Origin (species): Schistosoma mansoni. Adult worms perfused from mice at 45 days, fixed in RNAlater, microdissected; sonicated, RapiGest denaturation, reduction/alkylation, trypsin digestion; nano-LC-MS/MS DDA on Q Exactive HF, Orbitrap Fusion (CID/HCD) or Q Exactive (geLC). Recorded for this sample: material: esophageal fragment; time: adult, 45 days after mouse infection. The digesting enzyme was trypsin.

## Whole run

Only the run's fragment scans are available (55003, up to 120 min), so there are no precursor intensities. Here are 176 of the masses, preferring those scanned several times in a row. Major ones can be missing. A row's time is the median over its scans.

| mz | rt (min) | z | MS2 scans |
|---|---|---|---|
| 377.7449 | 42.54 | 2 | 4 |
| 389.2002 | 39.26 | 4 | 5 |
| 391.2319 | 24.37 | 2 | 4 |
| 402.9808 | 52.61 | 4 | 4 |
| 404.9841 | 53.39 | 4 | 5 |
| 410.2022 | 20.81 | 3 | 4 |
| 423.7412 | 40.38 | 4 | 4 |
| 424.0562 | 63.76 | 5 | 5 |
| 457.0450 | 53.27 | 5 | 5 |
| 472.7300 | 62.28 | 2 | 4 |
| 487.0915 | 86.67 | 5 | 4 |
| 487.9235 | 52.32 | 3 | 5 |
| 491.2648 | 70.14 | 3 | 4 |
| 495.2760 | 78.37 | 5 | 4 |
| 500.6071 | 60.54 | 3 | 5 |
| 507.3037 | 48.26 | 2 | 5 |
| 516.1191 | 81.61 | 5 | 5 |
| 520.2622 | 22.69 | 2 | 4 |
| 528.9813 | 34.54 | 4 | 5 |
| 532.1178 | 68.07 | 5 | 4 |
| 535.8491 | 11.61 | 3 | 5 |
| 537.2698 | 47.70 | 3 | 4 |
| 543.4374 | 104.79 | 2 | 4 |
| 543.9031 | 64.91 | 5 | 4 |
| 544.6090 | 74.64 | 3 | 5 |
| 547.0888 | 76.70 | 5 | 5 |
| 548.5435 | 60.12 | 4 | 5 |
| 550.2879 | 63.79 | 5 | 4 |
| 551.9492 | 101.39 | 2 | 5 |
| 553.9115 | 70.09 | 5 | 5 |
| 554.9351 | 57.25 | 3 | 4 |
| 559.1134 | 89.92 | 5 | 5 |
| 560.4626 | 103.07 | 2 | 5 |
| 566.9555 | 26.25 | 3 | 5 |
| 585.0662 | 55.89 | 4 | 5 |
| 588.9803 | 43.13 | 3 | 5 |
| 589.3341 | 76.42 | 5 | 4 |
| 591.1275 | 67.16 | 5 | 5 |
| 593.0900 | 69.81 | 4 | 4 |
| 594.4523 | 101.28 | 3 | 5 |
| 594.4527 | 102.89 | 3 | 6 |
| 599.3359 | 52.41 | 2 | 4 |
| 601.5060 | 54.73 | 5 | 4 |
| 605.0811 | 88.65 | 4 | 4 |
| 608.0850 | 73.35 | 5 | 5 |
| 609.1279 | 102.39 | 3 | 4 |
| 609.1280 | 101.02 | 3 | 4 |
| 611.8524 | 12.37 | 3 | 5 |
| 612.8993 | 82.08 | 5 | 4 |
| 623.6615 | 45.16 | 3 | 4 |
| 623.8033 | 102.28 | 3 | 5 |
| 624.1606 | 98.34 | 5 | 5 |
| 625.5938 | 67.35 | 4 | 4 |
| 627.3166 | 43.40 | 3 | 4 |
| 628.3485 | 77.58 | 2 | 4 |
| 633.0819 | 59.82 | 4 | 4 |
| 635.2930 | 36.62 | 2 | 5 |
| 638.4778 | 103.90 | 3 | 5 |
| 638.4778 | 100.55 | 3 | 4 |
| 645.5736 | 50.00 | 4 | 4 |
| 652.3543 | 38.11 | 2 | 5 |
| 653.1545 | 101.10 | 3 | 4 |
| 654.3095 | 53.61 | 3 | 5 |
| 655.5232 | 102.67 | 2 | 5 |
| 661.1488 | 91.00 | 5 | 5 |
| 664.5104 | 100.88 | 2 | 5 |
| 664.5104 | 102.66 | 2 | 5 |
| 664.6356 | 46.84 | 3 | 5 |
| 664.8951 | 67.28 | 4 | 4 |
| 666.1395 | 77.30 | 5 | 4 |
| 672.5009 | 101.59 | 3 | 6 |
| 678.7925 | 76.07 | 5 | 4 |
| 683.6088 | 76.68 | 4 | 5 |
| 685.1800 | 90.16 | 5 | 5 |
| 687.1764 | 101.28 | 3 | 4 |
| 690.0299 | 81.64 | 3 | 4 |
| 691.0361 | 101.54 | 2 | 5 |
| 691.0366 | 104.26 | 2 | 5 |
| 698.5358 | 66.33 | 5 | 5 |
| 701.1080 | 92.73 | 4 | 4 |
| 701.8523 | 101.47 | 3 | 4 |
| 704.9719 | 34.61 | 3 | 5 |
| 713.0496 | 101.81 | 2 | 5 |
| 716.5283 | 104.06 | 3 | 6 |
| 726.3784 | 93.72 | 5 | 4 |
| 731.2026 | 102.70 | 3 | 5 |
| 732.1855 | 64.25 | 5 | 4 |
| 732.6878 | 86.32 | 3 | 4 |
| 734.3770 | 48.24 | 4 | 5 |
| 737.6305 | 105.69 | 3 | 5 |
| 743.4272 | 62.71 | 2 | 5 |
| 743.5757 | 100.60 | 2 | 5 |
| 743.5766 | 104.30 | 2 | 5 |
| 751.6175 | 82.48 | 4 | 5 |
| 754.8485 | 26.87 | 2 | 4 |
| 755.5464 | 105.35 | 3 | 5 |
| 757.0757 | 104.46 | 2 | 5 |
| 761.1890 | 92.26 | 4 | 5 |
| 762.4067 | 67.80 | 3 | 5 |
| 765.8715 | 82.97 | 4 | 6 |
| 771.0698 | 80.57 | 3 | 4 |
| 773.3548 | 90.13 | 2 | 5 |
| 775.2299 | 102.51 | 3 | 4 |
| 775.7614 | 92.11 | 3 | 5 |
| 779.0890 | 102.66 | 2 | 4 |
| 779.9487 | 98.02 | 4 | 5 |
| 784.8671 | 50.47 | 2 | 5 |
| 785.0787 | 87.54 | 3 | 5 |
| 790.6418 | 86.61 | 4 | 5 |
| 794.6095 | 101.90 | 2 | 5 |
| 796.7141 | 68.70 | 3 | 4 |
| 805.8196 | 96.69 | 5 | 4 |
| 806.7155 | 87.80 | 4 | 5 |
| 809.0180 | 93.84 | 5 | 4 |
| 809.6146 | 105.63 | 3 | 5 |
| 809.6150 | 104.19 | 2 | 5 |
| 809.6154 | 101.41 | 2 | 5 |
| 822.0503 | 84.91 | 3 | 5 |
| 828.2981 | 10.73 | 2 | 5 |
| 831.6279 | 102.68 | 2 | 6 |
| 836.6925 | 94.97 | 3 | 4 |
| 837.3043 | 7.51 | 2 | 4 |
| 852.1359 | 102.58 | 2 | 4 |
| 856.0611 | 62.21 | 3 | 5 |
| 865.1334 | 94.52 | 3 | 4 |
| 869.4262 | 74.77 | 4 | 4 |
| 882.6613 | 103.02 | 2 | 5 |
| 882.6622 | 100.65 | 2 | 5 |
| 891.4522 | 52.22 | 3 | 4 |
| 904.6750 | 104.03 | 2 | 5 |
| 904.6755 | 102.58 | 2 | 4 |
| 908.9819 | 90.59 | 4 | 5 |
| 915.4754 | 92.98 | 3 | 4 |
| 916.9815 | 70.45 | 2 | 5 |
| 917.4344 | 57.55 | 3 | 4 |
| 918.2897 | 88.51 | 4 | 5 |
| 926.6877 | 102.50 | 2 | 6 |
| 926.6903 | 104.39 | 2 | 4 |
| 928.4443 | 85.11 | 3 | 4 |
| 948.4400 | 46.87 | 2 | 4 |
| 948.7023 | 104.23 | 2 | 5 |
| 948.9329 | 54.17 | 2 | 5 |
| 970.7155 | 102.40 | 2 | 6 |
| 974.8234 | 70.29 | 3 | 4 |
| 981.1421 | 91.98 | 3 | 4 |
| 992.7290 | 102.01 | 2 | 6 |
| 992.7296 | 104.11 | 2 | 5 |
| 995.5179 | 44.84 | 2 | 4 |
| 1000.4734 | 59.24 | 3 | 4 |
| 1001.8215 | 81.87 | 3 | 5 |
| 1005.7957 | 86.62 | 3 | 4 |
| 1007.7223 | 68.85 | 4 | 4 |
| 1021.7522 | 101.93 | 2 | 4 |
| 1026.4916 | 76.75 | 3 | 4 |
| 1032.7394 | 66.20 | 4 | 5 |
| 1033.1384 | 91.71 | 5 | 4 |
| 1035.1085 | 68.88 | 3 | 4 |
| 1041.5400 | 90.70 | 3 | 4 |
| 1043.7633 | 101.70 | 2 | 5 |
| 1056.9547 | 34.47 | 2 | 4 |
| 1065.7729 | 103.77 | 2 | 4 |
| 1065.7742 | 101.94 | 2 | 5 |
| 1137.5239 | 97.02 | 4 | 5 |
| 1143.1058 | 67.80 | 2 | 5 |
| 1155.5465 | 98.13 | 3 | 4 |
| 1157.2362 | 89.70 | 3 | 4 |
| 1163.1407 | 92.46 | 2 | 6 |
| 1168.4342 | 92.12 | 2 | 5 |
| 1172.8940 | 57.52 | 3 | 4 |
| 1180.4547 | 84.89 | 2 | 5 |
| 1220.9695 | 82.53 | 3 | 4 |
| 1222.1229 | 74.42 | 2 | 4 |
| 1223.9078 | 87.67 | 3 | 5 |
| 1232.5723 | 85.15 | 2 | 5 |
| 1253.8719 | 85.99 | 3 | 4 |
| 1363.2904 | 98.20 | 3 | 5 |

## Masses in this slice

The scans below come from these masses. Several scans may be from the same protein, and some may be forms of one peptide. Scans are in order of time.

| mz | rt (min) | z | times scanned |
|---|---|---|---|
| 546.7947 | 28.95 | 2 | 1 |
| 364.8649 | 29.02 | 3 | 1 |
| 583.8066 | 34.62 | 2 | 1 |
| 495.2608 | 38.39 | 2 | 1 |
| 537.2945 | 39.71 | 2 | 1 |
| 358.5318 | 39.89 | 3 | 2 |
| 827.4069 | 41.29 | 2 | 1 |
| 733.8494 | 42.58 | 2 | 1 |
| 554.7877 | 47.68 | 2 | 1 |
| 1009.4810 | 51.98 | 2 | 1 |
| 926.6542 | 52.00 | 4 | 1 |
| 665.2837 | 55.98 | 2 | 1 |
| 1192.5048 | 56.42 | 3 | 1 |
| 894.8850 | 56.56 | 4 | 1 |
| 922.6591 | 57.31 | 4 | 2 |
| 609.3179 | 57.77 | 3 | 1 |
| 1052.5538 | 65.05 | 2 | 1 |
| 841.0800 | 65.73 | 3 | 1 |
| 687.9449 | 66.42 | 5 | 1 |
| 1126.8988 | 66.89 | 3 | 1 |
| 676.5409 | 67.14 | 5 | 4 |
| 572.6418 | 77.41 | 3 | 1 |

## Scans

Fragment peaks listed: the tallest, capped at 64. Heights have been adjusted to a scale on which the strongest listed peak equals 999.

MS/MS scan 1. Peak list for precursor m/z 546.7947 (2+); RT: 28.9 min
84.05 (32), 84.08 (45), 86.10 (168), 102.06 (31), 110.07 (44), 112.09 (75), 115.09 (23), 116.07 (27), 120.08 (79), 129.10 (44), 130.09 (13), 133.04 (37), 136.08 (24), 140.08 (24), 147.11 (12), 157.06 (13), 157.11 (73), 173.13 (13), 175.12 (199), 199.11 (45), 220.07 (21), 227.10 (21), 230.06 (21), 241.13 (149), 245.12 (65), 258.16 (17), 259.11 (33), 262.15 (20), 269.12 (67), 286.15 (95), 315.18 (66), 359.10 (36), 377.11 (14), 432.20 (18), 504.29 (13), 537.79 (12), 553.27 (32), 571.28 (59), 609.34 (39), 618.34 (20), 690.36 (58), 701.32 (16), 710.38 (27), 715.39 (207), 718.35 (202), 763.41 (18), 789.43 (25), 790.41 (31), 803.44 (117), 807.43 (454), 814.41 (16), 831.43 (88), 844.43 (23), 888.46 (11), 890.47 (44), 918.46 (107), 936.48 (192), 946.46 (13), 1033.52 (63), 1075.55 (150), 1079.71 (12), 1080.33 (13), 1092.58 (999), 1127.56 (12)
Top hit: REPTSFISR (very high)
Source protein: Putative profilin splice variant 4 (PFN1, G4VTE3)
Fragment assignments: 84.05 -> E-H2O immonium, 86.10 -> L/I immonium, 102.06 -> E immonium, 112.09 -> R-NH3 immonium, 120.08 -> F immonium, 157.11 -> y1-H2O, 175.12 -> y1, 199.11 -> internal PT, 227.10 -> internal EP, 245.12 -> y2-NH3, 258.16 -> a2, 262.15 -> y2, 269.12 -> b2-NH3, 286.15 -> b2, 504.29 -> y4-H2O, 537.79 -> p-H2O 2+, 553.27 -> b5-H2O, 571.28 -> b5, 609.34 -> y5, 690.36 -> a6, 701.32 -> b6-NH3, 710.38 -> y6, 718.35 -> b6, 789.43 -> y7-H2O, 790.41 -> y7-NH3, 803.44 -> a7, 807.43 -> y7, 814.41 -> b7-NH3, 831.43 -> b7, 890.47 -> a8, 918.46 -> b8, 936.48 -> y8, 1092.58 -> p

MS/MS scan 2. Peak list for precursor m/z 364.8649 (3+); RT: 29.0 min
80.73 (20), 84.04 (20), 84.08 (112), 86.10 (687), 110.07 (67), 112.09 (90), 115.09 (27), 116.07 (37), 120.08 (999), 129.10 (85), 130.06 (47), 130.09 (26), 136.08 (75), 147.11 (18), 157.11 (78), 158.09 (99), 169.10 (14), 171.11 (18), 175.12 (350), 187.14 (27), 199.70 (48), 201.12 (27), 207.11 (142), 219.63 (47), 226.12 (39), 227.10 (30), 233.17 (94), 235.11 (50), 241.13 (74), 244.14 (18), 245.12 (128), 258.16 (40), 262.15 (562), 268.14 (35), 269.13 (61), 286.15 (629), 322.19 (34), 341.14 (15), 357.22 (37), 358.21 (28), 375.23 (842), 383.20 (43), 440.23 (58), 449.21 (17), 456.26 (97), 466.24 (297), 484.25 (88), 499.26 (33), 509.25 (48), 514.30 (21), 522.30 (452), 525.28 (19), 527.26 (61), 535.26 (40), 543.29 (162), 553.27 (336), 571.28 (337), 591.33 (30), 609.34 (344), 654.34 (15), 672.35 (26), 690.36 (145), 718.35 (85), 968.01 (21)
The same neutral mass as scan 1, in a different charge state and at about the same time. Shared peaks include scan 1's b2, b5, b6, y1, y2 and y5.
Top hit: REPTSFISR (very high)
Source protein: Putative profilin splice variant 4 (PFN1, G4VTE3)
Fragment assignments: 84.04 -> E-H2O immonium, 86.10 -> L/I immonium, 112.09 -> R-NH3 immonium, 120.08 -> F immonium, 157.11 -> y1-H2O, 158.09 -> y1-NH3, 175.12 -> y1, 201.12 -> internal IS, 207.11 -> internal SF-CO, 227.10 -> internal EP, 235.11 -> internal SF, 244.14 -> y2-H2O, 245.12 -> y2-NH3, 258.16 -> a2, 262.15 -> y2, 268.14 -> b2-H2O, 269.13 -> b2-NH3, 286.15 -> b2, 357.22 -> y3-H2O, 358.21 -> y3-NH3, 375.23 -> y3, 383.20 -> b3, 456.26 -> a4, 466.24 -> b4-H2O, 484.25 -> b4, 522.30 -> y4, 543.29 -> a5, 553.27 -> b5-H2O, 571.28 -> b5, 591.33 -> y5-H2O, 609.34 -> y5, 690.36 -> a6, 718.35 -> b6

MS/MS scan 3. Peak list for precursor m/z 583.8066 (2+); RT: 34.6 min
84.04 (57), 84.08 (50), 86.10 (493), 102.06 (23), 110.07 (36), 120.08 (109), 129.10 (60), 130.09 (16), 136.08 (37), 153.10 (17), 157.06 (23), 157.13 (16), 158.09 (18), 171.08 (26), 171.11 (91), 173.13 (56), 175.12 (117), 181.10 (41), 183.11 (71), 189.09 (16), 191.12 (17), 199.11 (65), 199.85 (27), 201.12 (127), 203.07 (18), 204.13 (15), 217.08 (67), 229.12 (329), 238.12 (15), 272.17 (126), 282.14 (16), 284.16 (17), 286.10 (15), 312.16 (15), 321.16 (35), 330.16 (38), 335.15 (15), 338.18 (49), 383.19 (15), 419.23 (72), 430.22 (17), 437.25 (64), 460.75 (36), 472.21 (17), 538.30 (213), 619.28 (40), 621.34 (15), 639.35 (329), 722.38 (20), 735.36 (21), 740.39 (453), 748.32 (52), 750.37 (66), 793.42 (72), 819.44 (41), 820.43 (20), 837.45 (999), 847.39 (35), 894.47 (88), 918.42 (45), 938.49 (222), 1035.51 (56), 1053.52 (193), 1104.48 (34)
Top hit: IDTPTTTVYR (very high)
Source protein: threonine--tRNA ligase (A0A5K4F761)
Fragment assignments: 86.10 -> L/I immonium, 136.08 -> Y immonium, 158.09 -> y1-NH3, 171.11 -> internal TP-CO, 175.12 -> y1, 181.10 -> internal TP-H2O, 189.09 -> internal DT-CO, 199.11 -> internal TP, 201.12 -> a2, 217.08 -> internal DT, 229.12 -> b2, 312.16 -> b3-H2O, 321.16 -> y2-NH3, 330.16 -> b3, 338.18 -> y2, 419.23 -> y7 2+, 437.25 -> y3, 460.75 -> y8-H2O 2+, 538.30 -> y4, 621.34 -> y5-H2O, 639.35 -> y5, 722.38 -> y6-H2O, 740.39 -> y6, 819.44 -> y7-H2O, 820.43 -> y7-NH3, 837.45 -> y7, 938.49 -> y8, 1035.51 -> y9-H2O, 1053.52 -> y9
Probably co-isolated: SDTVDEGEAVEFHC(cam)R, 3+, precursor 584.25. Ions: 203.07 -> b2, 335.15 -> y2, 472.21 -> y3, 619.28 -> y4, 748.32 -> y5, 847.39 -> y6, 918.42 -> y7

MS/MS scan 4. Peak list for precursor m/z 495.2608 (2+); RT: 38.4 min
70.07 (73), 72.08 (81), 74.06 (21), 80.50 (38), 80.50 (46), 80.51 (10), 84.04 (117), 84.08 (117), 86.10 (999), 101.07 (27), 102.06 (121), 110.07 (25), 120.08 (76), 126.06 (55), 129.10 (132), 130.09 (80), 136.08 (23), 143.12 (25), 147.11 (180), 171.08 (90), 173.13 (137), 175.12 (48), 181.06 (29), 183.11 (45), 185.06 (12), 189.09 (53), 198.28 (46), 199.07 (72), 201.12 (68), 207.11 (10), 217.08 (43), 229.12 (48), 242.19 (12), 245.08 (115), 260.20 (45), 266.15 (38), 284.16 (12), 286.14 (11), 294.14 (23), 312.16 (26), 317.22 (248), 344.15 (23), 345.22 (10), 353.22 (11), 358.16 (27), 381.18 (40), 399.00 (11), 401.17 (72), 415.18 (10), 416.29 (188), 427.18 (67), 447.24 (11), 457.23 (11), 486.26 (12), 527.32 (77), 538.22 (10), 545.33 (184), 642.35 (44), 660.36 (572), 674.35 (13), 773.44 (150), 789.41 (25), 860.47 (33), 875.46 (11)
Top hit: ESLDEVGLK (very high)
Source protein: threonine--tRNA ligase (A0A5K4F761)
Fragment assignments: 72.08 -> V immonium, 84.04 -> E-H2O immonium, 84.08 -> K-NH3 immonium, 86.10 -> L/I immonium, 102.06 -> a1, 129.10 -> y1-H2O, 130.09 -> y1-NH3, 147.11 -> y1, 173.13 -> internal SL-CO, 183.11 -> internal SL-H2O, 189.09 -> a2, 199.07 -> b2-H2O, 201.12 -> internal SL, 217.08 -> b2, 229.12 -> internal LD, 242.19 -> y2-H2O, 245.08 -> internal DE, 260.20 -> y2, 286.14 -> internal EVG, 312.16 -> b3-H2O, 317.22 -> y3, 344.15 -> internal DEV, 358.16 -> internal LDE, 401.17 -> internal DEVG, 416.29 -> y4, 427.18 -> b4-H2O, 457.23 -> internal LDEV, 486.26 -> p-H2O 2+, 527.32 -> y5-H2O, 545.33 -> y5, 642.35 -> y6-H2O, 660.36 -> y6, 773.44 -> y7, 860.47 -> y8

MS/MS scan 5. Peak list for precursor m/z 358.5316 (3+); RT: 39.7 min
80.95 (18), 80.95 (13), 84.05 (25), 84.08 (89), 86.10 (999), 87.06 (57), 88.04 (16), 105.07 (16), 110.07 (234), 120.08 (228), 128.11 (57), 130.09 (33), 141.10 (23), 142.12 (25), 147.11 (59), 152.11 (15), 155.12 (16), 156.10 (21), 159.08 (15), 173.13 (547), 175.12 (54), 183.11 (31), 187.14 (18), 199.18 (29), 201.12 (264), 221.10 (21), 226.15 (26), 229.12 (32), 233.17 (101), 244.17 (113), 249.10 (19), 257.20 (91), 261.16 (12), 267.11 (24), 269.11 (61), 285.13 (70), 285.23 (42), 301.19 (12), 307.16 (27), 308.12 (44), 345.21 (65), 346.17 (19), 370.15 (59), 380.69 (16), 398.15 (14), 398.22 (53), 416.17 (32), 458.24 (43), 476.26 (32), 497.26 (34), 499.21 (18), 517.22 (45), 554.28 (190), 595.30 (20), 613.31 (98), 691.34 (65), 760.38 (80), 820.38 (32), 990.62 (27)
Top hit: SIIFHMTPK (very high)
Source protein: Putative profilin splice variant 4 (PFN1, G4VTE3)
Fragment assignments: 84.08 -> K-NH3 immonium, 86.10 -> L/I immonium, 110.07 -> H immonium, 120.08 -> F immonium, 130.09 -> y1-NH3, 147.11 -> y1, 173.13 -> a2, 183.11 -> b2-H2O, 201.12 -> b2, 226.15 -> y2-H2O, 233.17 -> internal IF-CO, 244.17 -> y2, 261.16 -> internal IF, 269.11 -> internal HM, 285.13 -> internal FH, 307.16 -> y5 2+, 345.21 -> y3, 370.15 -> internal HMT, 380.69 -> y6 2+, 398.22 -> internal IFH, 416.17 -> internal FHM, 458.24 -> y4-H2O, 476.26 -> y4, 517.22 -> internal FHMT, 595.30 -> y5-H2O, 613.31 -> y5, 760.38 -> y6
Probably co-isolated: DLLTGLEHGGGAHR, 4+, precursor 358.94. Ions: 175.12 -> y1, 229.12 -> b2, 497.26 -> y5, 554.28 -> y6, 691.34 -> y7, 820.38 -> y8

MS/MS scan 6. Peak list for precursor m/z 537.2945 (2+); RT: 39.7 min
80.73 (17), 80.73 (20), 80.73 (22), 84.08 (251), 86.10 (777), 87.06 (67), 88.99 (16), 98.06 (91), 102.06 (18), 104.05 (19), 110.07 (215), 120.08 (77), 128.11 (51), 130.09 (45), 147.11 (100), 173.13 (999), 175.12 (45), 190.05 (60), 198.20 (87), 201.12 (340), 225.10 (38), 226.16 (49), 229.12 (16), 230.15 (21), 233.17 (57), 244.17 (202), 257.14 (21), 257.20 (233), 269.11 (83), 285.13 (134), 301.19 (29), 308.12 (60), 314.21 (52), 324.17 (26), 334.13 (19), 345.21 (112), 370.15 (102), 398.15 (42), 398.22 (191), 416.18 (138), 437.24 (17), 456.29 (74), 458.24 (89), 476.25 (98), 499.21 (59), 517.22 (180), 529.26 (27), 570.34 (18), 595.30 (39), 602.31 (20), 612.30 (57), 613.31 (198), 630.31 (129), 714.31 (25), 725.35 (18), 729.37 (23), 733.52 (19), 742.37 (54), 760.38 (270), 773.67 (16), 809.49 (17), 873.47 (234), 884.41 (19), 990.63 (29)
The same neutral mass as scan 5, at another charge and at about the same time. Shared peaks include scan 5's b2, y1, y2, y3, y4, y5 and y6.
Top hit: SIIFHMTPK (very high)
Source protein: Putative profilin splice variant 4 (PFN1, G4VTE3)
Fragment assignments: 84.08 -> K-NH3 immonium, 86.10 -> L/I immonium, 104.05 -> M immonium, 110.07 -> H immonium, 120.08 -> F immonium, 130.09 -> y1-NH3, 147.11 -> y1, 173.13 -> a2, 201.12 -> b2, 226.16 -> y2-H2O, 244.17 -> y2, 257.14 -> internal FH-CO, 269.11 -> internal HM, 285.13 -> internal FH, 314.21 -> b3, 345.21 -> y3, 370.15 -> internal HMT, 398.22 -> internal IFH, 416.18 -> internal FHM, 458.24 -> y4-H2O, 476.25 -> y4, 517.22 -> internal FHMT, 529.26 -> internal IFHM, 595.30 -> y5-H2O, 613.31 -> y5, 729.37 -> b6, 742.37 -> y6-H2O, 760.38 -> y6, 873.47 -> y7

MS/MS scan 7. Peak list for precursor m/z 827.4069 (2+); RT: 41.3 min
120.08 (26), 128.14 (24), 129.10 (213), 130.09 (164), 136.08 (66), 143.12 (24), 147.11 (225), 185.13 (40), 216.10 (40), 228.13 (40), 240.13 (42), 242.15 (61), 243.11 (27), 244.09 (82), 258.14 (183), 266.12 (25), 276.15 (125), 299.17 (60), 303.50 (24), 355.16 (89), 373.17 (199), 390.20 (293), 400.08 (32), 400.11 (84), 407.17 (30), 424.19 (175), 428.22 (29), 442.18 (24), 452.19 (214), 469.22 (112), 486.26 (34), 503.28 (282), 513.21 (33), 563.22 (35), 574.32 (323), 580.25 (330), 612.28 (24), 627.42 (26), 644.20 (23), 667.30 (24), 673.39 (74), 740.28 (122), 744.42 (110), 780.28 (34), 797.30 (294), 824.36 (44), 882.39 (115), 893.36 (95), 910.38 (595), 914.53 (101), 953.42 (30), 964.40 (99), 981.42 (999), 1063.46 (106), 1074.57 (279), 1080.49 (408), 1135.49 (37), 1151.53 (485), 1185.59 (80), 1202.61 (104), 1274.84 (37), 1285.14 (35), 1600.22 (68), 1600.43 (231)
Top hit: (ac)-ASNHQC(cam)GLAVALNEK (very high)
Source protein: threonine--tRNA ligase (A0A5K4F761)
Fragment assignments: 129.10 -> y1-H2O, 130.09 -> y1-NH3, 147.11 -> y1, 185.13 -> internal LA, 216.10 -> internal NE-CO, 228.13 -> internal LN, 242.15 -> internal GLA, 244.09 -> internal NE, 258.14 -> y2-H2O, 266.12 -> internal HQ, 276.15 -> y2, 299.17 -> internal ALN, 373.17 -> y3-NH3, 390.20 -> y3, 424.19 -> a4, 428.22 -> internal ALNE, 452.19 -> b4, 486.26 -> y4-NH3, 503.28 -> y4, 563.22 -> b5-NH3, 574.32 -> y5, 580.25 -> b5, 673.39 -> y6, 740.28 -> b6, 744.42 -> y7, 797.30 -> b7, 882.39 -> a8, 893.36 -> b8-NH3, 910.38 -> b8, 914.53 -> y9, 953.42 -> a9, 964.40 -> b9-NH3, 981.42 -> b9, 1063.46 -> b10-NH3, 1074.57 -> y10, 1080.49 -> b10, 1151.53 -> b11, 1185.59 -> y11-NH3, 1202.61 -> y11

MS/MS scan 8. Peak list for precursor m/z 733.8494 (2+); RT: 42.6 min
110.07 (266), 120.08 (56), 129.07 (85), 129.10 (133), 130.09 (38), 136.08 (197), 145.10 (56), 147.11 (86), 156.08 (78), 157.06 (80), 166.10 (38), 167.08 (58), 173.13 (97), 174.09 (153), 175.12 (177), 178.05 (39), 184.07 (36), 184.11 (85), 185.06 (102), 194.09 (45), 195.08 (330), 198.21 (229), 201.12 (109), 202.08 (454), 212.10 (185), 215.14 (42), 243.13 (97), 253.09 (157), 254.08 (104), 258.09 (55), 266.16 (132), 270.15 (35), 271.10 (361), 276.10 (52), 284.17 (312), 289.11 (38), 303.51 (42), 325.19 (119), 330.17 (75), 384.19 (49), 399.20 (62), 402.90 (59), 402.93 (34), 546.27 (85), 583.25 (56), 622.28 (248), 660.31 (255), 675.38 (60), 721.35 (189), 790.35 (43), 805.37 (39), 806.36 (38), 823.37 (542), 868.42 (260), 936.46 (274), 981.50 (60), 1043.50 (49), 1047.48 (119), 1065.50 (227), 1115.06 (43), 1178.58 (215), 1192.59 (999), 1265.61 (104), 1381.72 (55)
Top hit: NSSLEIYNFDHK (very high)
Source protein: threonine--tRNA ligase (A0A5K4F761)
Fragment assignments: 110.07 -> H immonium, 120.08 -> F immonium, 129.10 -> y1-H2O, 130.09 -> y1-NH3, 136.08 -> Y immonium, 147.11 -> y1, 173.13 -> internal SL-CO, 174.09 -> a2, 184.07 -> b2-H2O, 185.06 -> b2-NH3, 201.12 -> internal SL, 202.08 -> b2, 215.14 -> internal LE-CO, 243.13 -> internal LE, 253.09 -> internal DH, 266.16 -> y2-H2O, 271.10 -> b3-H2O, 284.17 -> y2, 289.11 -> b3, 330.17 -> internal SLE, 384.19 -> b4-H2O, 399.20 -> y3, 546.27 -> y4, 660.31 -> y5, 790.35 -> b7-NH3, 805.37 -> y6-H2O, 806.36 -> y6-NH3, 823.37 -> y6, 936.46 -> y7, 1047.48 -> y8-H2O, 1065.50 -> y8, 1178.58 -> y9, 1265.61 -> y10

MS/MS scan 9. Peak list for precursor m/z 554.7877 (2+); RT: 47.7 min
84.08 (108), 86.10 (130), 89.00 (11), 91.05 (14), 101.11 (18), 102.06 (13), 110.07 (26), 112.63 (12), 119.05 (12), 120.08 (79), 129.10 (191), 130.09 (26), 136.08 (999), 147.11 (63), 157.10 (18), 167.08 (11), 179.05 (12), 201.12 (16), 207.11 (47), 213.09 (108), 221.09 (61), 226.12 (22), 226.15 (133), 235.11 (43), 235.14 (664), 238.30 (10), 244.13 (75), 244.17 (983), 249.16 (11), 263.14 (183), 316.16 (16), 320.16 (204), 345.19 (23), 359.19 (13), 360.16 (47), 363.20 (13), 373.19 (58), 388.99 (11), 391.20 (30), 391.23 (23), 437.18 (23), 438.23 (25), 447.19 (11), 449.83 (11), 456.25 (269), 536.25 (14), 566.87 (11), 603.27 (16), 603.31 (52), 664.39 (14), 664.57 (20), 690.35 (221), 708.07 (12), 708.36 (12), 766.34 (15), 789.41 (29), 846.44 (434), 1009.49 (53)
Top hit: VYGVSFPDPK (very high)
Source protein: threonine--tRNA ligase (A0A5K4F761)
Fragment assignments: 84.08 -> K-NH3 immonium, 101.11 -> K immonium, 120.08 -> F immonium, 129.10 -> y1-H2O, 130.09 -> y1-NH3, 136.08 -> Y immonium, 147.11 -> y1, 157.10 -> internal GV, 207.11 -> internal SF-CO, 213.09 -> internal PD, 221.09 -> internal YG, 226.12 -> internal GVS-H2O, 226.15 -> y2-H2O, 235.11 -> internal SF, 235.14 -> a2, 244.13 -> internal GVS, 244.17 -> y2, 263.14 -> b2, 320.16 -> b3, 359.19 -> y3, 360.16 -> internal FPD, 391.20 -> internal GVSF, 438.23 -> y4-H2O, 447.19 -> internal SFPD, 456.25 -> y4, 603.31 -> y5, 690.35 -> y6, 789.41 -> y7, 846.44 -> y8, 1009.49 -> y9

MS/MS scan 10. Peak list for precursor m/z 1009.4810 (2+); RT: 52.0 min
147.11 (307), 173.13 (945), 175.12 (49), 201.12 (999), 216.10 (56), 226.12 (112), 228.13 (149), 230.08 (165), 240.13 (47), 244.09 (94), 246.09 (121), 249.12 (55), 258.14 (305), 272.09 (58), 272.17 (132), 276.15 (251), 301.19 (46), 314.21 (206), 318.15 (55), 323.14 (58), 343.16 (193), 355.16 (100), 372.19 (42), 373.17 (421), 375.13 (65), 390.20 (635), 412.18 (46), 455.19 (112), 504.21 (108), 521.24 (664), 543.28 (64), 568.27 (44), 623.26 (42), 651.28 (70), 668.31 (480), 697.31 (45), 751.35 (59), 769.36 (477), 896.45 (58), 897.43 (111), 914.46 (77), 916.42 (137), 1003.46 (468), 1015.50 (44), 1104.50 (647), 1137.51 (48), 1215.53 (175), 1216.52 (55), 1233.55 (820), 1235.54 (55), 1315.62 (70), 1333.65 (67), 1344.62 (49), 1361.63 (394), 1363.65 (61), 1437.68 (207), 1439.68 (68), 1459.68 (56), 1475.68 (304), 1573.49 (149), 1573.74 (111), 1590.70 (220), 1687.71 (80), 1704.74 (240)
Top hit: SLLNDNKETSFTFMNEK (very high)
Source protein: Putative profilin splice variant 4 (PFN1, G4VTE3)
Fragment assignments: 147.11 -> y1, 173.13 -> a2, 201.12 -> b2, 216.10 -> internal NE-CO, 228.13 -> internal LN, 230.08 -> internal ND, 244.09 -> internal NE, 246.09 -> internal MN, 249.12 -> internal FT, 258.14 -> y2-H2O, 276.15 -> y2, 314.21 -> b3, 343.16 -> internal LND, 372.19 -> y3-H2O, 373.17 -> y3-NH3, 375.13 -> internal MNE, 390.20 -> y3, 504.21 -> y4-NH3, 521.24 -> y4, 543.28 -> b5, 651.28 -> y5-NH3, 668.31 -> y5, 751.35 -> y6-H2O, 769.36 -> y6, 896.45 -> b8-H2O, 897.43 -> b8-NH3, 914.46 -> b8, 916.42 -> y7, 1003.46 -> y8, 1015.50 -> b9, 1104.50 -> y9, 1215.53 -> y10-H2O, 1216.52 -> y10-NH3, 1233.55 -> y10, 1344.62 -> y11-NH3, 1361.63 -> y11, 1475.68 -> y12, 1590.70 -> y13, 1704.74 -> y14

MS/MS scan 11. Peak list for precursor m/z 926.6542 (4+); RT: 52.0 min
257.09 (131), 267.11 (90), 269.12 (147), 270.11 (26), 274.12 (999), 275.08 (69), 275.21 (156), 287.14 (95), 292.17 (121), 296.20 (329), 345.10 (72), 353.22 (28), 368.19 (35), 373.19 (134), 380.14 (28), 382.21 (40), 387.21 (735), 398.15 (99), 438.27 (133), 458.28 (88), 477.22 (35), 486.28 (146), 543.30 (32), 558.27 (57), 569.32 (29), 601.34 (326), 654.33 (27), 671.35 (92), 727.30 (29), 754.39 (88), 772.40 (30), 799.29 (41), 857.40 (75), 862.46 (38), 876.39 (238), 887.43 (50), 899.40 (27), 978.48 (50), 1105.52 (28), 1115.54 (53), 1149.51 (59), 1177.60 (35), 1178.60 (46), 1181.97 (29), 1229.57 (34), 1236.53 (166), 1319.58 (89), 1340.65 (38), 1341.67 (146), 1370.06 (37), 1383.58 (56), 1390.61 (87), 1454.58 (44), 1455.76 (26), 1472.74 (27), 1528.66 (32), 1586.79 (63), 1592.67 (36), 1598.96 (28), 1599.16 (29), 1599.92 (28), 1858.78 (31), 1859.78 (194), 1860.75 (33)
Top hit: LC(cam)LVGQTIDDNLNNC(cam)NPGNHAM(ox)SC(cam)IC(cam)DYYKK (very high)
Source protein: Putative profilin splice variant 4 (PFN1, G4VTE3)
Fragment assignments: 269.12 -> internal NPG, 274.12 -> b2, 275.08 -> internal NC(cam), 275.21 -> y2, 287.14 -> internal GQT, 292.17 -> internal YK, 345.10 -> internal DDN, 373.19 -> internal C(cam)LV, 387.21 -> b3, 438.27 -> y3, 458.28 -> a4, 477.22 -> internal PGNHA, 486.28 -> b4, 543.30 -> b5, 601.34 -> y4, 654.33 -> b6-NH3, 671.35 -> b6, 754.39 -> b7-H2O, 772.40 -> b7, 876.39 -> y6, 1115.54 -> b10, 1149.51 -> y8, 1229.57 -> b11, 1236.53 -> y9, 1319.58 -> y10-CH4SO, 1383.58 -> y10, 1390.61 -> y11-CH4SO, 1859.78 -> y15

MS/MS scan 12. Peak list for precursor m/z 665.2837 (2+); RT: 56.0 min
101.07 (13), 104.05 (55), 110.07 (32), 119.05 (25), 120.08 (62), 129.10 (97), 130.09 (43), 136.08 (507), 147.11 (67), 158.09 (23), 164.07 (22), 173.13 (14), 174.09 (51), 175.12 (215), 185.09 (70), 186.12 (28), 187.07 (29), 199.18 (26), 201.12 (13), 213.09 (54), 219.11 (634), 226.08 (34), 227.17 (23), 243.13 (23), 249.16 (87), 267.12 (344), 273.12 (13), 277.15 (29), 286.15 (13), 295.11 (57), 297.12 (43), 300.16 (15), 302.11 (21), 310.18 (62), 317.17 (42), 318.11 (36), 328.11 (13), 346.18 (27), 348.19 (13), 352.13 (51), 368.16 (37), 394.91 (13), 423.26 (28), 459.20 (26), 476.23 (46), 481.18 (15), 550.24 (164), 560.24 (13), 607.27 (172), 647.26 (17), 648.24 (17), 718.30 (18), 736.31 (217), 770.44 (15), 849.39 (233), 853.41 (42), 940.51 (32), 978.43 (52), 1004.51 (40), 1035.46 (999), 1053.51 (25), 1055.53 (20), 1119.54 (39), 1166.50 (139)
Top hit: YMGEIEMWDR (very high)
Source protein: threonine--tRNA ligase (A0A5K4F761)
Fragment assignments: 104.05 -> M immonium, 136.08 -> Y immonium, 158.09 -> y1-NH3, 175.12 -> y1, 187.07 -> internal GE, 243.13 -> internal EI, 267.12 -> a2, 273.12 -> y2-NH3, 295.11 -> b2, 300.16 -> internal GEI, 302.11 -> internal WD, 318.11 -> internal MGE, 352.13 -> b3, 459.20 -> y3-NH3, 476.23 -> y3, 481.18 -> b4, 607.27 -> y4, 718.30 -> y5-H2O, 736.31 -> y5, 849.39 -> y6, 978.43 -> y7, 1035.46 -> y8, 1166.50 -> y9

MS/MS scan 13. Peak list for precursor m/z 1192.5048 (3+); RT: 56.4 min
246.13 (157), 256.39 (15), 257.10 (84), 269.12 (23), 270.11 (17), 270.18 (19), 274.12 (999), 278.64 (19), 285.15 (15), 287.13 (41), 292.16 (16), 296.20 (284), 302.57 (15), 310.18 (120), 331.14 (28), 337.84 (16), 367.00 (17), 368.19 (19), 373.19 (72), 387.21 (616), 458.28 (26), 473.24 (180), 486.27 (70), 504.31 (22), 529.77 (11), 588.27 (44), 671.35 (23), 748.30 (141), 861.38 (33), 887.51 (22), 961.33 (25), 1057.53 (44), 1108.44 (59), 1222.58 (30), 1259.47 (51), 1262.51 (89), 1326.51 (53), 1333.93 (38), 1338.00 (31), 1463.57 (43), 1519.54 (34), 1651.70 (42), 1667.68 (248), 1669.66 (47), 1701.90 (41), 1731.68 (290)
Against scan 11, the neutral mass is about 128.10 Da lighter. Shared peaks include scan 11's b2, b3, b4 and b6. Moved by the same mass: that scan's y3 to 310.18 (y2 here), y4 to 473.24 (y3 here), y6 to 748.30 (y5 here), y9 to 1108.44 (y8 here), y15 to 1731.68 (y14 here).
Top hit: LC(cam)LVGQTIDDNLNNC(cam)NPGNHAM(ox)SC(cam)IC(cam)DYYK (high)
Source protein: Putative profilin splice variant 4 (PFN1, G4VTE3)
Fragment assignments: 246.13 -> a2, 269.12 -> internal NPG, 270.18 -> internal LVG, 274.12 -> b2, 285.15 -> internal VGQ, 287.13 -> internal GQT, 292.16 -> y2-H2O, 310.18 -> y2, 373.19 -> internal C(cam)LV, 387.21 -> b3, 458.28 -> a4, 473.24 -> y3, 486.27 -> b4, 588.27 -> y4, 671.35 -> b6, 748.30 -> y5, 861.38 -> y6, 1108.44 -> y8, 1262.51 -> y10-CH4SO, 1326.51 -> y10, 1463.57 -> y11, 1651.70 -> y28 2+, 1667.68 -> y14-CH4SO, 1731.68 -> y14

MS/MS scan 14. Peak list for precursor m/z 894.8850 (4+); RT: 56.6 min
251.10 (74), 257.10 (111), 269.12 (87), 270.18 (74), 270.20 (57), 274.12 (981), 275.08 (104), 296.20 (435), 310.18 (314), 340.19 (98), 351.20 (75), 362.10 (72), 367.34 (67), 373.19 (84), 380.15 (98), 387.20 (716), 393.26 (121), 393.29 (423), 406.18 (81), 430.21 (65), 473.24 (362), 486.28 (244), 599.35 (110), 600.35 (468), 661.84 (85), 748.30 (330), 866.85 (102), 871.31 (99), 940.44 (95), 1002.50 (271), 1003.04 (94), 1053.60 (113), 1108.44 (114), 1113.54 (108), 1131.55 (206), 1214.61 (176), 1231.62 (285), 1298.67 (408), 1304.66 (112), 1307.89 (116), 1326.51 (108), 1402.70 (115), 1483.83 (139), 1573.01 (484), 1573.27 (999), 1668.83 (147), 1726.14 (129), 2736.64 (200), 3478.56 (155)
Top hit: LC(cam)LVGQTIDDNLNNC(cam)NPGNHAM(ox)SC(cam)IC(cam)DYYK with an M+1 precursor (low); alternatively LC(cam)LVGQTIDDNLNNC(cam)NP(ox)GNHAMSC(cam)IC(cam)DYYK with an M+1 precursor (very low); alternatively LC(cam)LVGQTIDDNLNNC(cam)NPGN(deam)HAM(ox)SC(cam)IC(cam)DYYK (very low)
Source protein: Putative profilin splice variant 4 (PFN1, G4VTE3)
Fragment assignments for the leading candidate: 269.12 -> internal NPG, 270.18 -> internal LVG, 274.12 -> b2, 310.18 -> y2, 373.19 -> internal C(cam)LV, 387.20 -> b3, 406.18 -> internal PGNH, 430.21 -> internal C(cam)LVG, 473.24 -> y3, 486.28 -> b4, 748.30 -> y5, 1108.44 -> y8, 1326.51 -> y10

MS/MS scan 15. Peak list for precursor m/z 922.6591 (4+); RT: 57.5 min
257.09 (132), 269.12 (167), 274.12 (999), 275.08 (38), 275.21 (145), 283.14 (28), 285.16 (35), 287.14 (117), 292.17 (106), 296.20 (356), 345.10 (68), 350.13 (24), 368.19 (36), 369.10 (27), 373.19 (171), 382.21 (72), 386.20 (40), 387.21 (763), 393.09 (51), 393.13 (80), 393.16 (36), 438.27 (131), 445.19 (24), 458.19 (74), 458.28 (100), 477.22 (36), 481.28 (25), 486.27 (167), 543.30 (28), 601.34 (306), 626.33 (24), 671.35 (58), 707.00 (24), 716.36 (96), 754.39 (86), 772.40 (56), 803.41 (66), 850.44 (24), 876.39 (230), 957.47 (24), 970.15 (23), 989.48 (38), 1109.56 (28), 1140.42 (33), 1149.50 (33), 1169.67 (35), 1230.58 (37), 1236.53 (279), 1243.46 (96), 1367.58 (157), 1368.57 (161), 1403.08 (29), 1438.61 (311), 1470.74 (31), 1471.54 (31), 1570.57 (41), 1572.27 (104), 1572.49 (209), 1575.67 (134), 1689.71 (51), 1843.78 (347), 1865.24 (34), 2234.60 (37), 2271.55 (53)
Compared with scan 11, the neutral mass is about 15.98 Da lighter. The peaks in common include that scan's b6, b7, y2, y3, y4, y6, y8 and y9. Shifted by that mass: that scan's y10 to 1367.58, y15 to 1843.78.
Top hit: LC(cam)LVGQTIDDNLNNC(cam)NPGNHAMSC(cam)IC(cam)DYYKK (very high)
Source protein: Putative profilin splice variant 4 (PFN1, G4VTE3)
Fragment assignments: 269.12 -> internal NPG, 274.12 -> b2, 275.08 -> internal NC(cam), 275.21 -> y2, 285.16 -> internal VGQ, 287.14 -> internal GQT, 292.17 -> internal YK, 345.10 -> internal DDN, 373.19 -> internal C(cam)LV, 386.20 -> internal VGQT, 387.21 -> b3, 438.27 -> y3, 445.19 -> internal TIDD, 458.19 -> internal IDDN, 458.28 -> a4, 477.22 -> internal PGNHA, 486.27 -> b4, 543.30 -> b5, 601.34 -> y4, 671.35 -> b6, 716.36 -> y5, 754.39 -> b7-H2O, 772.40 -> b7, 876.39 -> y6, 989.48 -> y7, 1149.50 -> y8, 1236.53 -> y9, 1367.58 -> y10, 1438.61 -> y11, 1575.67 -> y12, 1689.71 -> y13, 1843.78 -> y15

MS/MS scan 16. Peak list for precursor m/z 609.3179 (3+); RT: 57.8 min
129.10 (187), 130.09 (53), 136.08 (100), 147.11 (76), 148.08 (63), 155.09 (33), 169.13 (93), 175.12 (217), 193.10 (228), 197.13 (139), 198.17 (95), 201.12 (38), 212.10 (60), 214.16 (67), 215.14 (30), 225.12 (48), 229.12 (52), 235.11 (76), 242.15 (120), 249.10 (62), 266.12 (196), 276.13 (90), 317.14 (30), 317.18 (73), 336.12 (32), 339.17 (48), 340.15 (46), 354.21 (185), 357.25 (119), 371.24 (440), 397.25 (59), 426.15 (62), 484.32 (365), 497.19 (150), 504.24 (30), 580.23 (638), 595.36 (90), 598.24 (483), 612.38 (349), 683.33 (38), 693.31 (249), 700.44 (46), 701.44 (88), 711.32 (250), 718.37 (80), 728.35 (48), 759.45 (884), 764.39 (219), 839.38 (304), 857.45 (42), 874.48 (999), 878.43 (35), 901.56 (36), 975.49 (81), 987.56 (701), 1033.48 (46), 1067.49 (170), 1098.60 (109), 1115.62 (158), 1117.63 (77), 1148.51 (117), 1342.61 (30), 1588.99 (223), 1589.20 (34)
Top hit: HQC(cam)ATIQLDFQLPVR (very high)
Source protein: threonine--tRNA ligase (A0A5K4F761)
Fragment assignments: 169.13 -> internal PV-CO, 175.12 -> y1, 197.13 -> internal PV, 201.12 -> internal LD-CO, 214.16 -> internal IQ-CO, 215.14 -> internal TI, 229.12 -> internal LD, 242.15 -> internal IQ, 249.10 -> b4 2+, 266.12 -> b2, 276.13 -> internal FQ, 354.21 -> y3-NH3, 371.24 -> y3, 426.15 -> b3, 484.32 -> y4, 497.19 -> b4, 504.24 -> internal QLDF, 580.23 -> b5-H2O, 595.36 -> y5-NH3, 598.24 -> b5, 612.38 -> y5, 683.33 -> a6, 693.31 -> b6-H2O, 711.32 -> b6, 728.35 -> b12 2+, 759.45 -> y6, 839.38 -> b7, 857.45 -> y7-NH3, 874.48 -> y7, 987.56 -> y8, 1067.49 -> b9, 1098.60 -> y9-NH3, 1115.62 -> y9, 1342.61 -> b11

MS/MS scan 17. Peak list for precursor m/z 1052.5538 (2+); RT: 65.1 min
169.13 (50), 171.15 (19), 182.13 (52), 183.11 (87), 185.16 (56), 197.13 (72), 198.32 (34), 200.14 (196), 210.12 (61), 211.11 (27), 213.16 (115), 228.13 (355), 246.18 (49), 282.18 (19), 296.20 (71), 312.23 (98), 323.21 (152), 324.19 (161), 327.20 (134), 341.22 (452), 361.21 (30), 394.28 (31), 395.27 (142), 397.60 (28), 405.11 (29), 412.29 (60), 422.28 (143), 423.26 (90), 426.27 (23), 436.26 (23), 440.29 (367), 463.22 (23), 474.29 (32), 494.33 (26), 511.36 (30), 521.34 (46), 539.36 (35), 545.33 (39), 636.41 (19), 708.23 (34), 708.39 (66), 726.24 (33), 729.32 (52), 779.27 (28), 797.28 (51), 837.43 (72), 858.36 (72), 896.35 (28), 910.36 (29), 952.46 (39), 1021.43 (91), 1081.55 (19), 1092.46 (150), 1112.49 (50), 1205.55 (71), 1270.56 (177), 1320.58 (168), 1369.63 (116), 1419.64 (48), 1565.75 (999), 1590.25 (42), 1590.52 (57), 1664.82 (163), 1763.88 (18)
Top hit: QVLVVPVVSAC(cam)DEYAIDVK (very high)
Source protein: threonine--tRNA ligase (A0A5K4F761)
Fragment assignments: 169.13 -> internal VP-CO, 185.16 -> internal VL-CO, 197.13 -> internal VP, 200.14 -> a2, 210.12 -> b2-H2O, 211.11 -> b2-NH3, 213.16 -> internal VL, 228.13 -> b2, 246.18 -> y2, 296.20 -> internal VVP, 312.23 -> internal VLV, 323.21 -> b3-H2O, 324.19 -> b3-NH3, 341.22 -> b3, 361.21 -> y3, 395.27 -> internal VVPV, 405.11 -> internal C(cam)DE, 412.29 -> a4, 422.28 -> b4-H2O, 423.26 -> b4-NH3, 440.29 -> b4, 463.22 -> internal YAID, 474.29 -> y4, 511.36 -> a5, 521.34 -> b5-H2O, 539.36 -> b5, 545.33 -> y5, 636.41 -> b6, 708.39 -> y6, 837.43 -> y7, 952.46 -> y8, 1112.49 -> y9, 1270.56 -> y11, 1369.63 -> y12, 1565.75 -> y14, 1664.82 -> y15, 1763.88 -> y16

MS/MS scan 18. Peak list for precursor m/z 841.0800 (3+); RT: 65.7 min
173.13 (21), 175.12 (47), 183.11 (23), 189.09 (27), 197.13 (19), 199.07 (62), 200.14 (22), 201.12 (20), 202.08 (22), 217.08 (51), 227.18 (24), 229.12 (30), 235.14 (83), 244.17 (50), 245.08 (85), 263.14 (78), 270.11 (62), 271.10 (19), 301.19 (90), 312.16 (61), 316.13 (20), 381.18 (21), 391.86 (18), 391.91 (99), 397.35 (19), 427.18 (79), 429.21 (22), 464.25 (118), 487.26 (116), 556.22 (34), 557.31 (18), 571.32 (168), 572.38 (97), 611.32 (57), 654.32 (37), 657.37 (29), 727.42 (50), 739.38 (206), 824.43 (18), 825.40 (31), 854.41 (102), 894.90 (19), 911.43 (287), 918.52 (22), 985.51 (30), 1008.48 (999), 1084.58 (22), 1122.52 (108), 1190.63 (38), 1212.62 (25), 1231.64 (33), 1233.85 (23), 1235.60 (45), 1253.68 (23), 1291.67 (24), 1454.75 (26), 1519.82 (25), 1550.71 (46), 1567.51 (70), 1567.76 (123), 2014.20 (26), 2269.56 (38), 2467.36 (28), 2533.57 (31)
Top hit: ESLDEVGLKWELNPGDGAFYGPK (very high)
Source protein: threonine--tRNA ligase (A0A5K4F761)
Fragment assignments: 173.13 -> internal SL-CO, 183.11 -> internal SL-H2O, 189.09 -> a2, 199.07 -> b2-H2O, 201.12 -> internal SL, 217.08 -> b2, 229.12 -> internal LD, 244.17 -> y2, 245.08 -> internal DE, 270.11 -> internal PGD, 301.19 -> y3, 312.16 -> b3-H2O, 316.13 -> internal WE, 427.18 -> b4-H2O, 429.21 -> internal WEL, 464.25 -> y4, 556.22 -> b5-H2O, 557.31 -> internal LKWE, 611.32 -> y5, 739.38 -> y7, 825.40 -> b8-H2O, 854.41 -> y8, 911.43 -> y9, 1008.48 -> y10, 1122.52 -> y11, 1235.60 -> y12

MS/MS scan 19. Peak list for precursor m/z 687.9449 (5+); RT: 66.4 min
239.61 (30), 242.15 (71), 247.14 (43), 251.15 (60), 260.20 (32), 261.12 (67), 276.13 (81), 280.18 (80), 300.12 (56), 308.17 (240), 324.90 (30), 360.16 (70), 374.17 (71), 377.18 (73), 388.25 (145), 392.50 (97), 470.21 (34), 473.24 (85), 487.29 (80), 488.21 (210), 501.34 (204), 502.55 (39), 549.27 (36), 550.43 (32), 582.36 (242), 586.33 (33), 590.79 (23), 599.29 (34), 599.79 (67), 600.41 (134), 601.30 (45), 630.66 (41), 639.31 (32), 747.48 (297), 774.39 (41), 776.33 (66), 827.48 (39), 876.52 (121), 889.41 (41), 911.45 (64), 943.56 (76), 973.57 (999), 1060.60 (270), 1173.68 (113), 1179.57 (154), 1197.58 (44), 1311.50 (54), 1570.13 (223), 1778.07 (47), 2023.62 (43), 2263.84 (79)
Top hit: (cam)-HLHITDHQGTPYGSSSPDFQLSPEFVLQLK (very low)
Source protein: Putative profilin splice variant 4 (PFN1, G4VTE3), if the peptide is right
Fragment assignments: 242.15 -> internal QL, 247.14 -> internal FV, 251.15 -> internal LH, 260.20 -> y2, 261.12 -> internal PY, 276.13 -> internal FQ, 280.18 -> a2, 300.12 -> internal SPD, 308.17 -> b2, 360.16 -> internal PDF, 374.17 -> internal PEF, 388.25 -> y3, 473.24 -> internal PEFV, 487.29 -> y8 2+, 488.21 -> internal PDFQ, 501.34 -> y4, 599.29 -> b10 2+, 600.41 -> y5, 601.30 -> internal PDFQL, 639.31 -> b11-NH3 2+, 747.48 -> y6, 774.39 -> b6, 876.52 -> y7, 911.45 -> b7, 973.57 -> y8, 1060.60 -> y9, 1173.68 -> y10, 1179.57 -> b10-H2O, 1197.58 -> b10

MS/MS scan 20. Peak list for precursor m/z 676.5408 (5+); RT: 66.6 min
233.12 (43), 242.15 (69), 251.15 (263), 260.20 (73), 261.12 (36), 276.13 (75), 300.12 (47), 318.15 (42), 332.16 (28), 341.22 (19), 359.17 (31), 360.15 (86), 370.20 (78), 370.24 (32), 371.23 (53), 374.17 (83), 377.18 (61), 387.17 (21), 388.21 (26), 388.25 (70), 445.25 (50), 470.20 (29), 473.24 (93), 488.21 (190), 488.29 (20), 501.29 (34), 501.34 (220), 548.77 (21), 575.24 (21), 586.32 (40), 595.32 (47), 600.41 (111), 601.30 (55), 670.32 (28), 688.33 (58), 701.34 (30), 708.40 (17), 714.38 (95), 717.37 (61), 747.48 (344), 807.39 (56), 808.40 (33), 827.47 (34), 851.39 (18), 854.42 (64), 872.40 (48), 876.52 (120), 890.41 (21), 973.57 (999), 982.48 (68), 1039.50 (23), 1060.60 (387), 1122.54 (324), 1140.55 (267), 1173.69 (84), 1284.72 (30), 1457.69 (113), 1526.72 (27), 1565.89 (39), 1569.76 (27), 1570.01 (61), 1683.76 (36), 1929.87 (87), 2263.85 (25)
Top hit: HLHITDHQGTPYGSSSPDFQLSPEFVLQLK (very high)
Source protein: Putative profilin splice variant 4 (PFN1, G4VTE3)
Fragment assignments: 242.15 -> internal QL, 251.15 -> b2, 260.20 -> y2, 261.12 -> internal PY, 276.13 -> internal FQ, 300.12 -> internal SPD, 318.15 -> internal PYG, 341.22 -> internal VLQ, 360.15 -> internal PDF, 370.20 -> b3-H2O, 370.24 -> y3-H2O, 371.23 -> y3-NH3, 374.17 -> internal PEF, 388.21 -> b3, 388.25 -> y3, 473.24 -> internal PEFV, 488.21 -> internal PDFQ, 488.29 -> internal FVLQ, 501.29 -> b4, 501.34 -> y4, 586.32 -> internal PEFVL, 600.41 -> y5, 601.30 -> internal PDFQL, 688.33 -> internal PDFQLS, 714.38 -> internal PEFVLQ, 717.37 -> b6, 747.48 -> y6, 807.39 -> b15-H2O 2+, 851.39 -> b16-NH3 2+, 854.42 -> b7, 876.52 -> y7, 973.57 -> y8, 982.48 -> b8, 1039.50 -> b9, 1060.60 -> y9, 1122.54 -> b10-H2O, 1140.55 -> b10, 1173.69 -> y10, 1284.72 -> y11-NH3, 1457.69 -> b13, 1526.72 -> b14-H2O

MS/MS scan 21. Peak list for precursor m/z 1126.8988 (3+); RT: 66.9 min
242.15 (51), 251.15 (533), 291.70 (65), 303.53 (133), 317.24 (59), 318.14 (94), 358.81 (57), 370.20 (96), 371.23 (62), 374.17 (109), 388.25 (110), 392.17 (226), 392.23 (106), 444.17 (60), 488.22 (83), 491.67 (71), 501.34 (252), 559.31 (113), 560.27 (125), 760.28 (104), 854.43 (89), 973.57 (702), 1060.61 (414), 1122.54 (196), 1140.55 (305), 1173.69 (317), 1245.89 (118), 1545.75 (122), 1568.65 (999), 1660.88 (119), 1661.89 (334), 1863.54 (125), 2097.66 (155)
Same neutral mass as scan 20, at another charge and at about the same time. Recurring here: scan 20's b2, b7, b10, y3, y4, y8, y9 and y10.
Top hit: HLHITDHQGTPYGSSSPDFQLSPEFVLQLK (high)
Source protein: Putative profilin splice variant 4 (PFN1, G4VTE3)
Fragment assignments: 242.15 -> internal QL, 251.15 -> b2, 318.14 -> internal PYG, 370.20 -> b3-H2O, 371.23 -> y3-NH3, 374.17 -> internal PEF, 388.25 -> y3, 488.22 -> internal PDFQ, 501.34 -> y4, 854.43 -> b7, 973.57 -> y8, 1060.61 -> y9, 1122.54 -> b10-H2O, 1140.55 -> b10, 1173.69 -> y10, 1660.88 -> y14

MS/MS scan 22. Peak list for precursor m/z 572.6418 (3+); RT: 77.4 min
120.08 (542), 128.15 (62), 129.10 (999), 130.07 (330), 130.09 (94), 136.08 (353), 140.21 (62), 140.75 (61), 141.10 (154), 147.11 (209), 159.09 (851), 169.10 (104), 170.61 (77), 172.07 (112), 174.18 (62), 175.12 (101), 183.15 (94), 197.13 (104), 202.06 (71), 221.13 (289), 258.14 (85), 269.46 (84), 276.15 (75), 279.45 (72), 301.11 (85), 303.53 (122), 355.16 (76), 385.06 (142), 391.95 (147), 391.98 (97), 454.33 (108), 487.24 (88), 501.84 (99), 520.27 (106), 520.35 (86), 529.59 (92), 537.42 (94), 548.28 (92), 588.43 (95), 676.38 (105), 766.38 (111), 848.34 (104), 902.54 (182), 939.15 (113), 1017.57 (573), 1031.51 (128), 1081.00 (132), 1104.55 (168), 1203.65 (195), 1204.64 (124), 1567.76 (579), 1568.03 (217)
Top hit: VNGELWDLLRPFEK (very high)
Source protein: threonine--tRNA ligase (A0A5K4F761)
Fragment assignments: 120.08 -> F immonium, 129.10 -> y1-H2O, 130.09 -> y1-NH3, 147.11 -> y1, 159.09 -> W immonium, 258.14 -> y2-H2O, 276.15 -> y2, 301.11 -> internal NGE, 520.27 -> y4, 676.38 -> y5, 902.54 -> y7, 1017.57 -> y8, 1203.65 -> y9

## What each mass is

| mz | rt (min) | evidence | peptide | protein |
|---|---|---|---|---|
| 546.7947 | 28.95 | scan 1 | REPTSFISR | PFN1 |
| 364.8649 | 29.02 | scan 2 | REPTSFISR | PFN1 |
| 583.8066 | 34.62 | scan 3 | IDTPTTTVYR | threonine--tRNA ligase (A0A5K4F761) |
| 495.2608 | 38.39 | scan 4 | ESLDEVGLK | threonine--tRNA ligase (A0A5K4F761) |
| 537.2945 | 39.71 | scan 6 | SIIFHMTPK | PFN1 |
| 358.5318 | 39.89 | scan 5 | SIIFHMTPK | PFN1 |
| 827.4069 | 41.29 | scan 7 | (ac)-ASNHQC(cam)GLAVALNEK | threonine--tRNA ligase (A0A5K4F761) |
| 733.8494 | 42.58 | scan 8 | NSSLEIYNFDHK | threonine--tRNA ligase (A0A5K4F761) |
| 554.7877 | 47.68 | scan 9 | VYGVSFPDPK | threonine--tRNA ligase (A0A5K4F761) |
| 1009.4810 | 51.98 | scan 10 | SLLNDNKETSFTFMNEK | PFN1 |
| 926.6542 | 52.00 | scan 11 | LC(cam)LVGQTIDDNLNNC(cam)NPGNHAM(ox)SC(cam)IC(cam)DYYKK | PFN1 |
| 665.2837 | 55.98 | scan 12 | YMGEIEMWDR | threonine--tRNA ligase (A0A5K4F761) |
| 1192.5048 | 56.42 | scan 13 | LC(cam)LVGQTIDDNLNNC(cam)NPGNHAM(ox)SC(cam)IC(cam)DYYK | PFN1 |
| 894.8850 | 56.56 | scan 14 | LC(cam)LVGQTIDDNLNNC(cam)NPGNHAM(ox)SC(cam)IC(cam)DYYK with an M+1 precursor (modification uncertain) | PFN1 |
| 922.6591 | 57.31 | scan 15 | LC(cam)LVGQTIDDNLNNC(cam)NPGNHAMSC(cam)IC(cam)DYYKK | PFN1 |
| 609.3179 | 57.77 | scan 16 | HQC(cam)ATIQLDFQLPVR | threonine--tRNA ligase (A0A5K4F761) |
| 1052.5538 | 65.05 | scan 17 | QVLVVPVVSAC(cam)DEYAIDVK | threonine--tRNA ligase (A0A5K4F761) |
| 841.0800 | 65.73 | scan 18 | ESLDEVGLKWELNPGDGAFYGPK | threonine--tRNA ligase (A0A5K4F761) |
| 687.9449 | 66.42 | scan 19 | (cam)-HLHITDHQGTPYGSSSPDFQLSPEFVLQLK (only a guess) | PFN1, if the peptide is right |
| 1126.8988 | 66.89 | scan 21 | HLHITDHQGTPYGSSSPDFQLSPEFVLQLK | PFN1 |
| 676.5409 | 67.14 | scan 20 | HLHITDHQGTPYGSSSPDFQLSPEFVLQLK | PFN1 |
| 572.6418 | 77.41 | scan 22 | VNGELWDLLRPFEK | threonine--tRNA ligase (A0A5K4F761) |

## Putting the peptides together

- Scans 1, 2, 5, 6, 10, 11, 13, 14, 15, 20 and 21: 6 peptides of Putative profilin splice variant 4 (PFN1, G4VTE3). These scans cover residues 21-67, 73-81 and 86-125 of its 128 residues. Scan 19 may belong here too.
- Scans 3, 4, 7, 8, 9, 12, 16, 17, 18 and 22: 10 peptides of threonine--tRNA ligase (A0A5K4F761). These scans cover residues 2-16, 90-115, 215-224, 268-277, 476-485, 492-514, 527-541 and 622-640 of its 725 residues.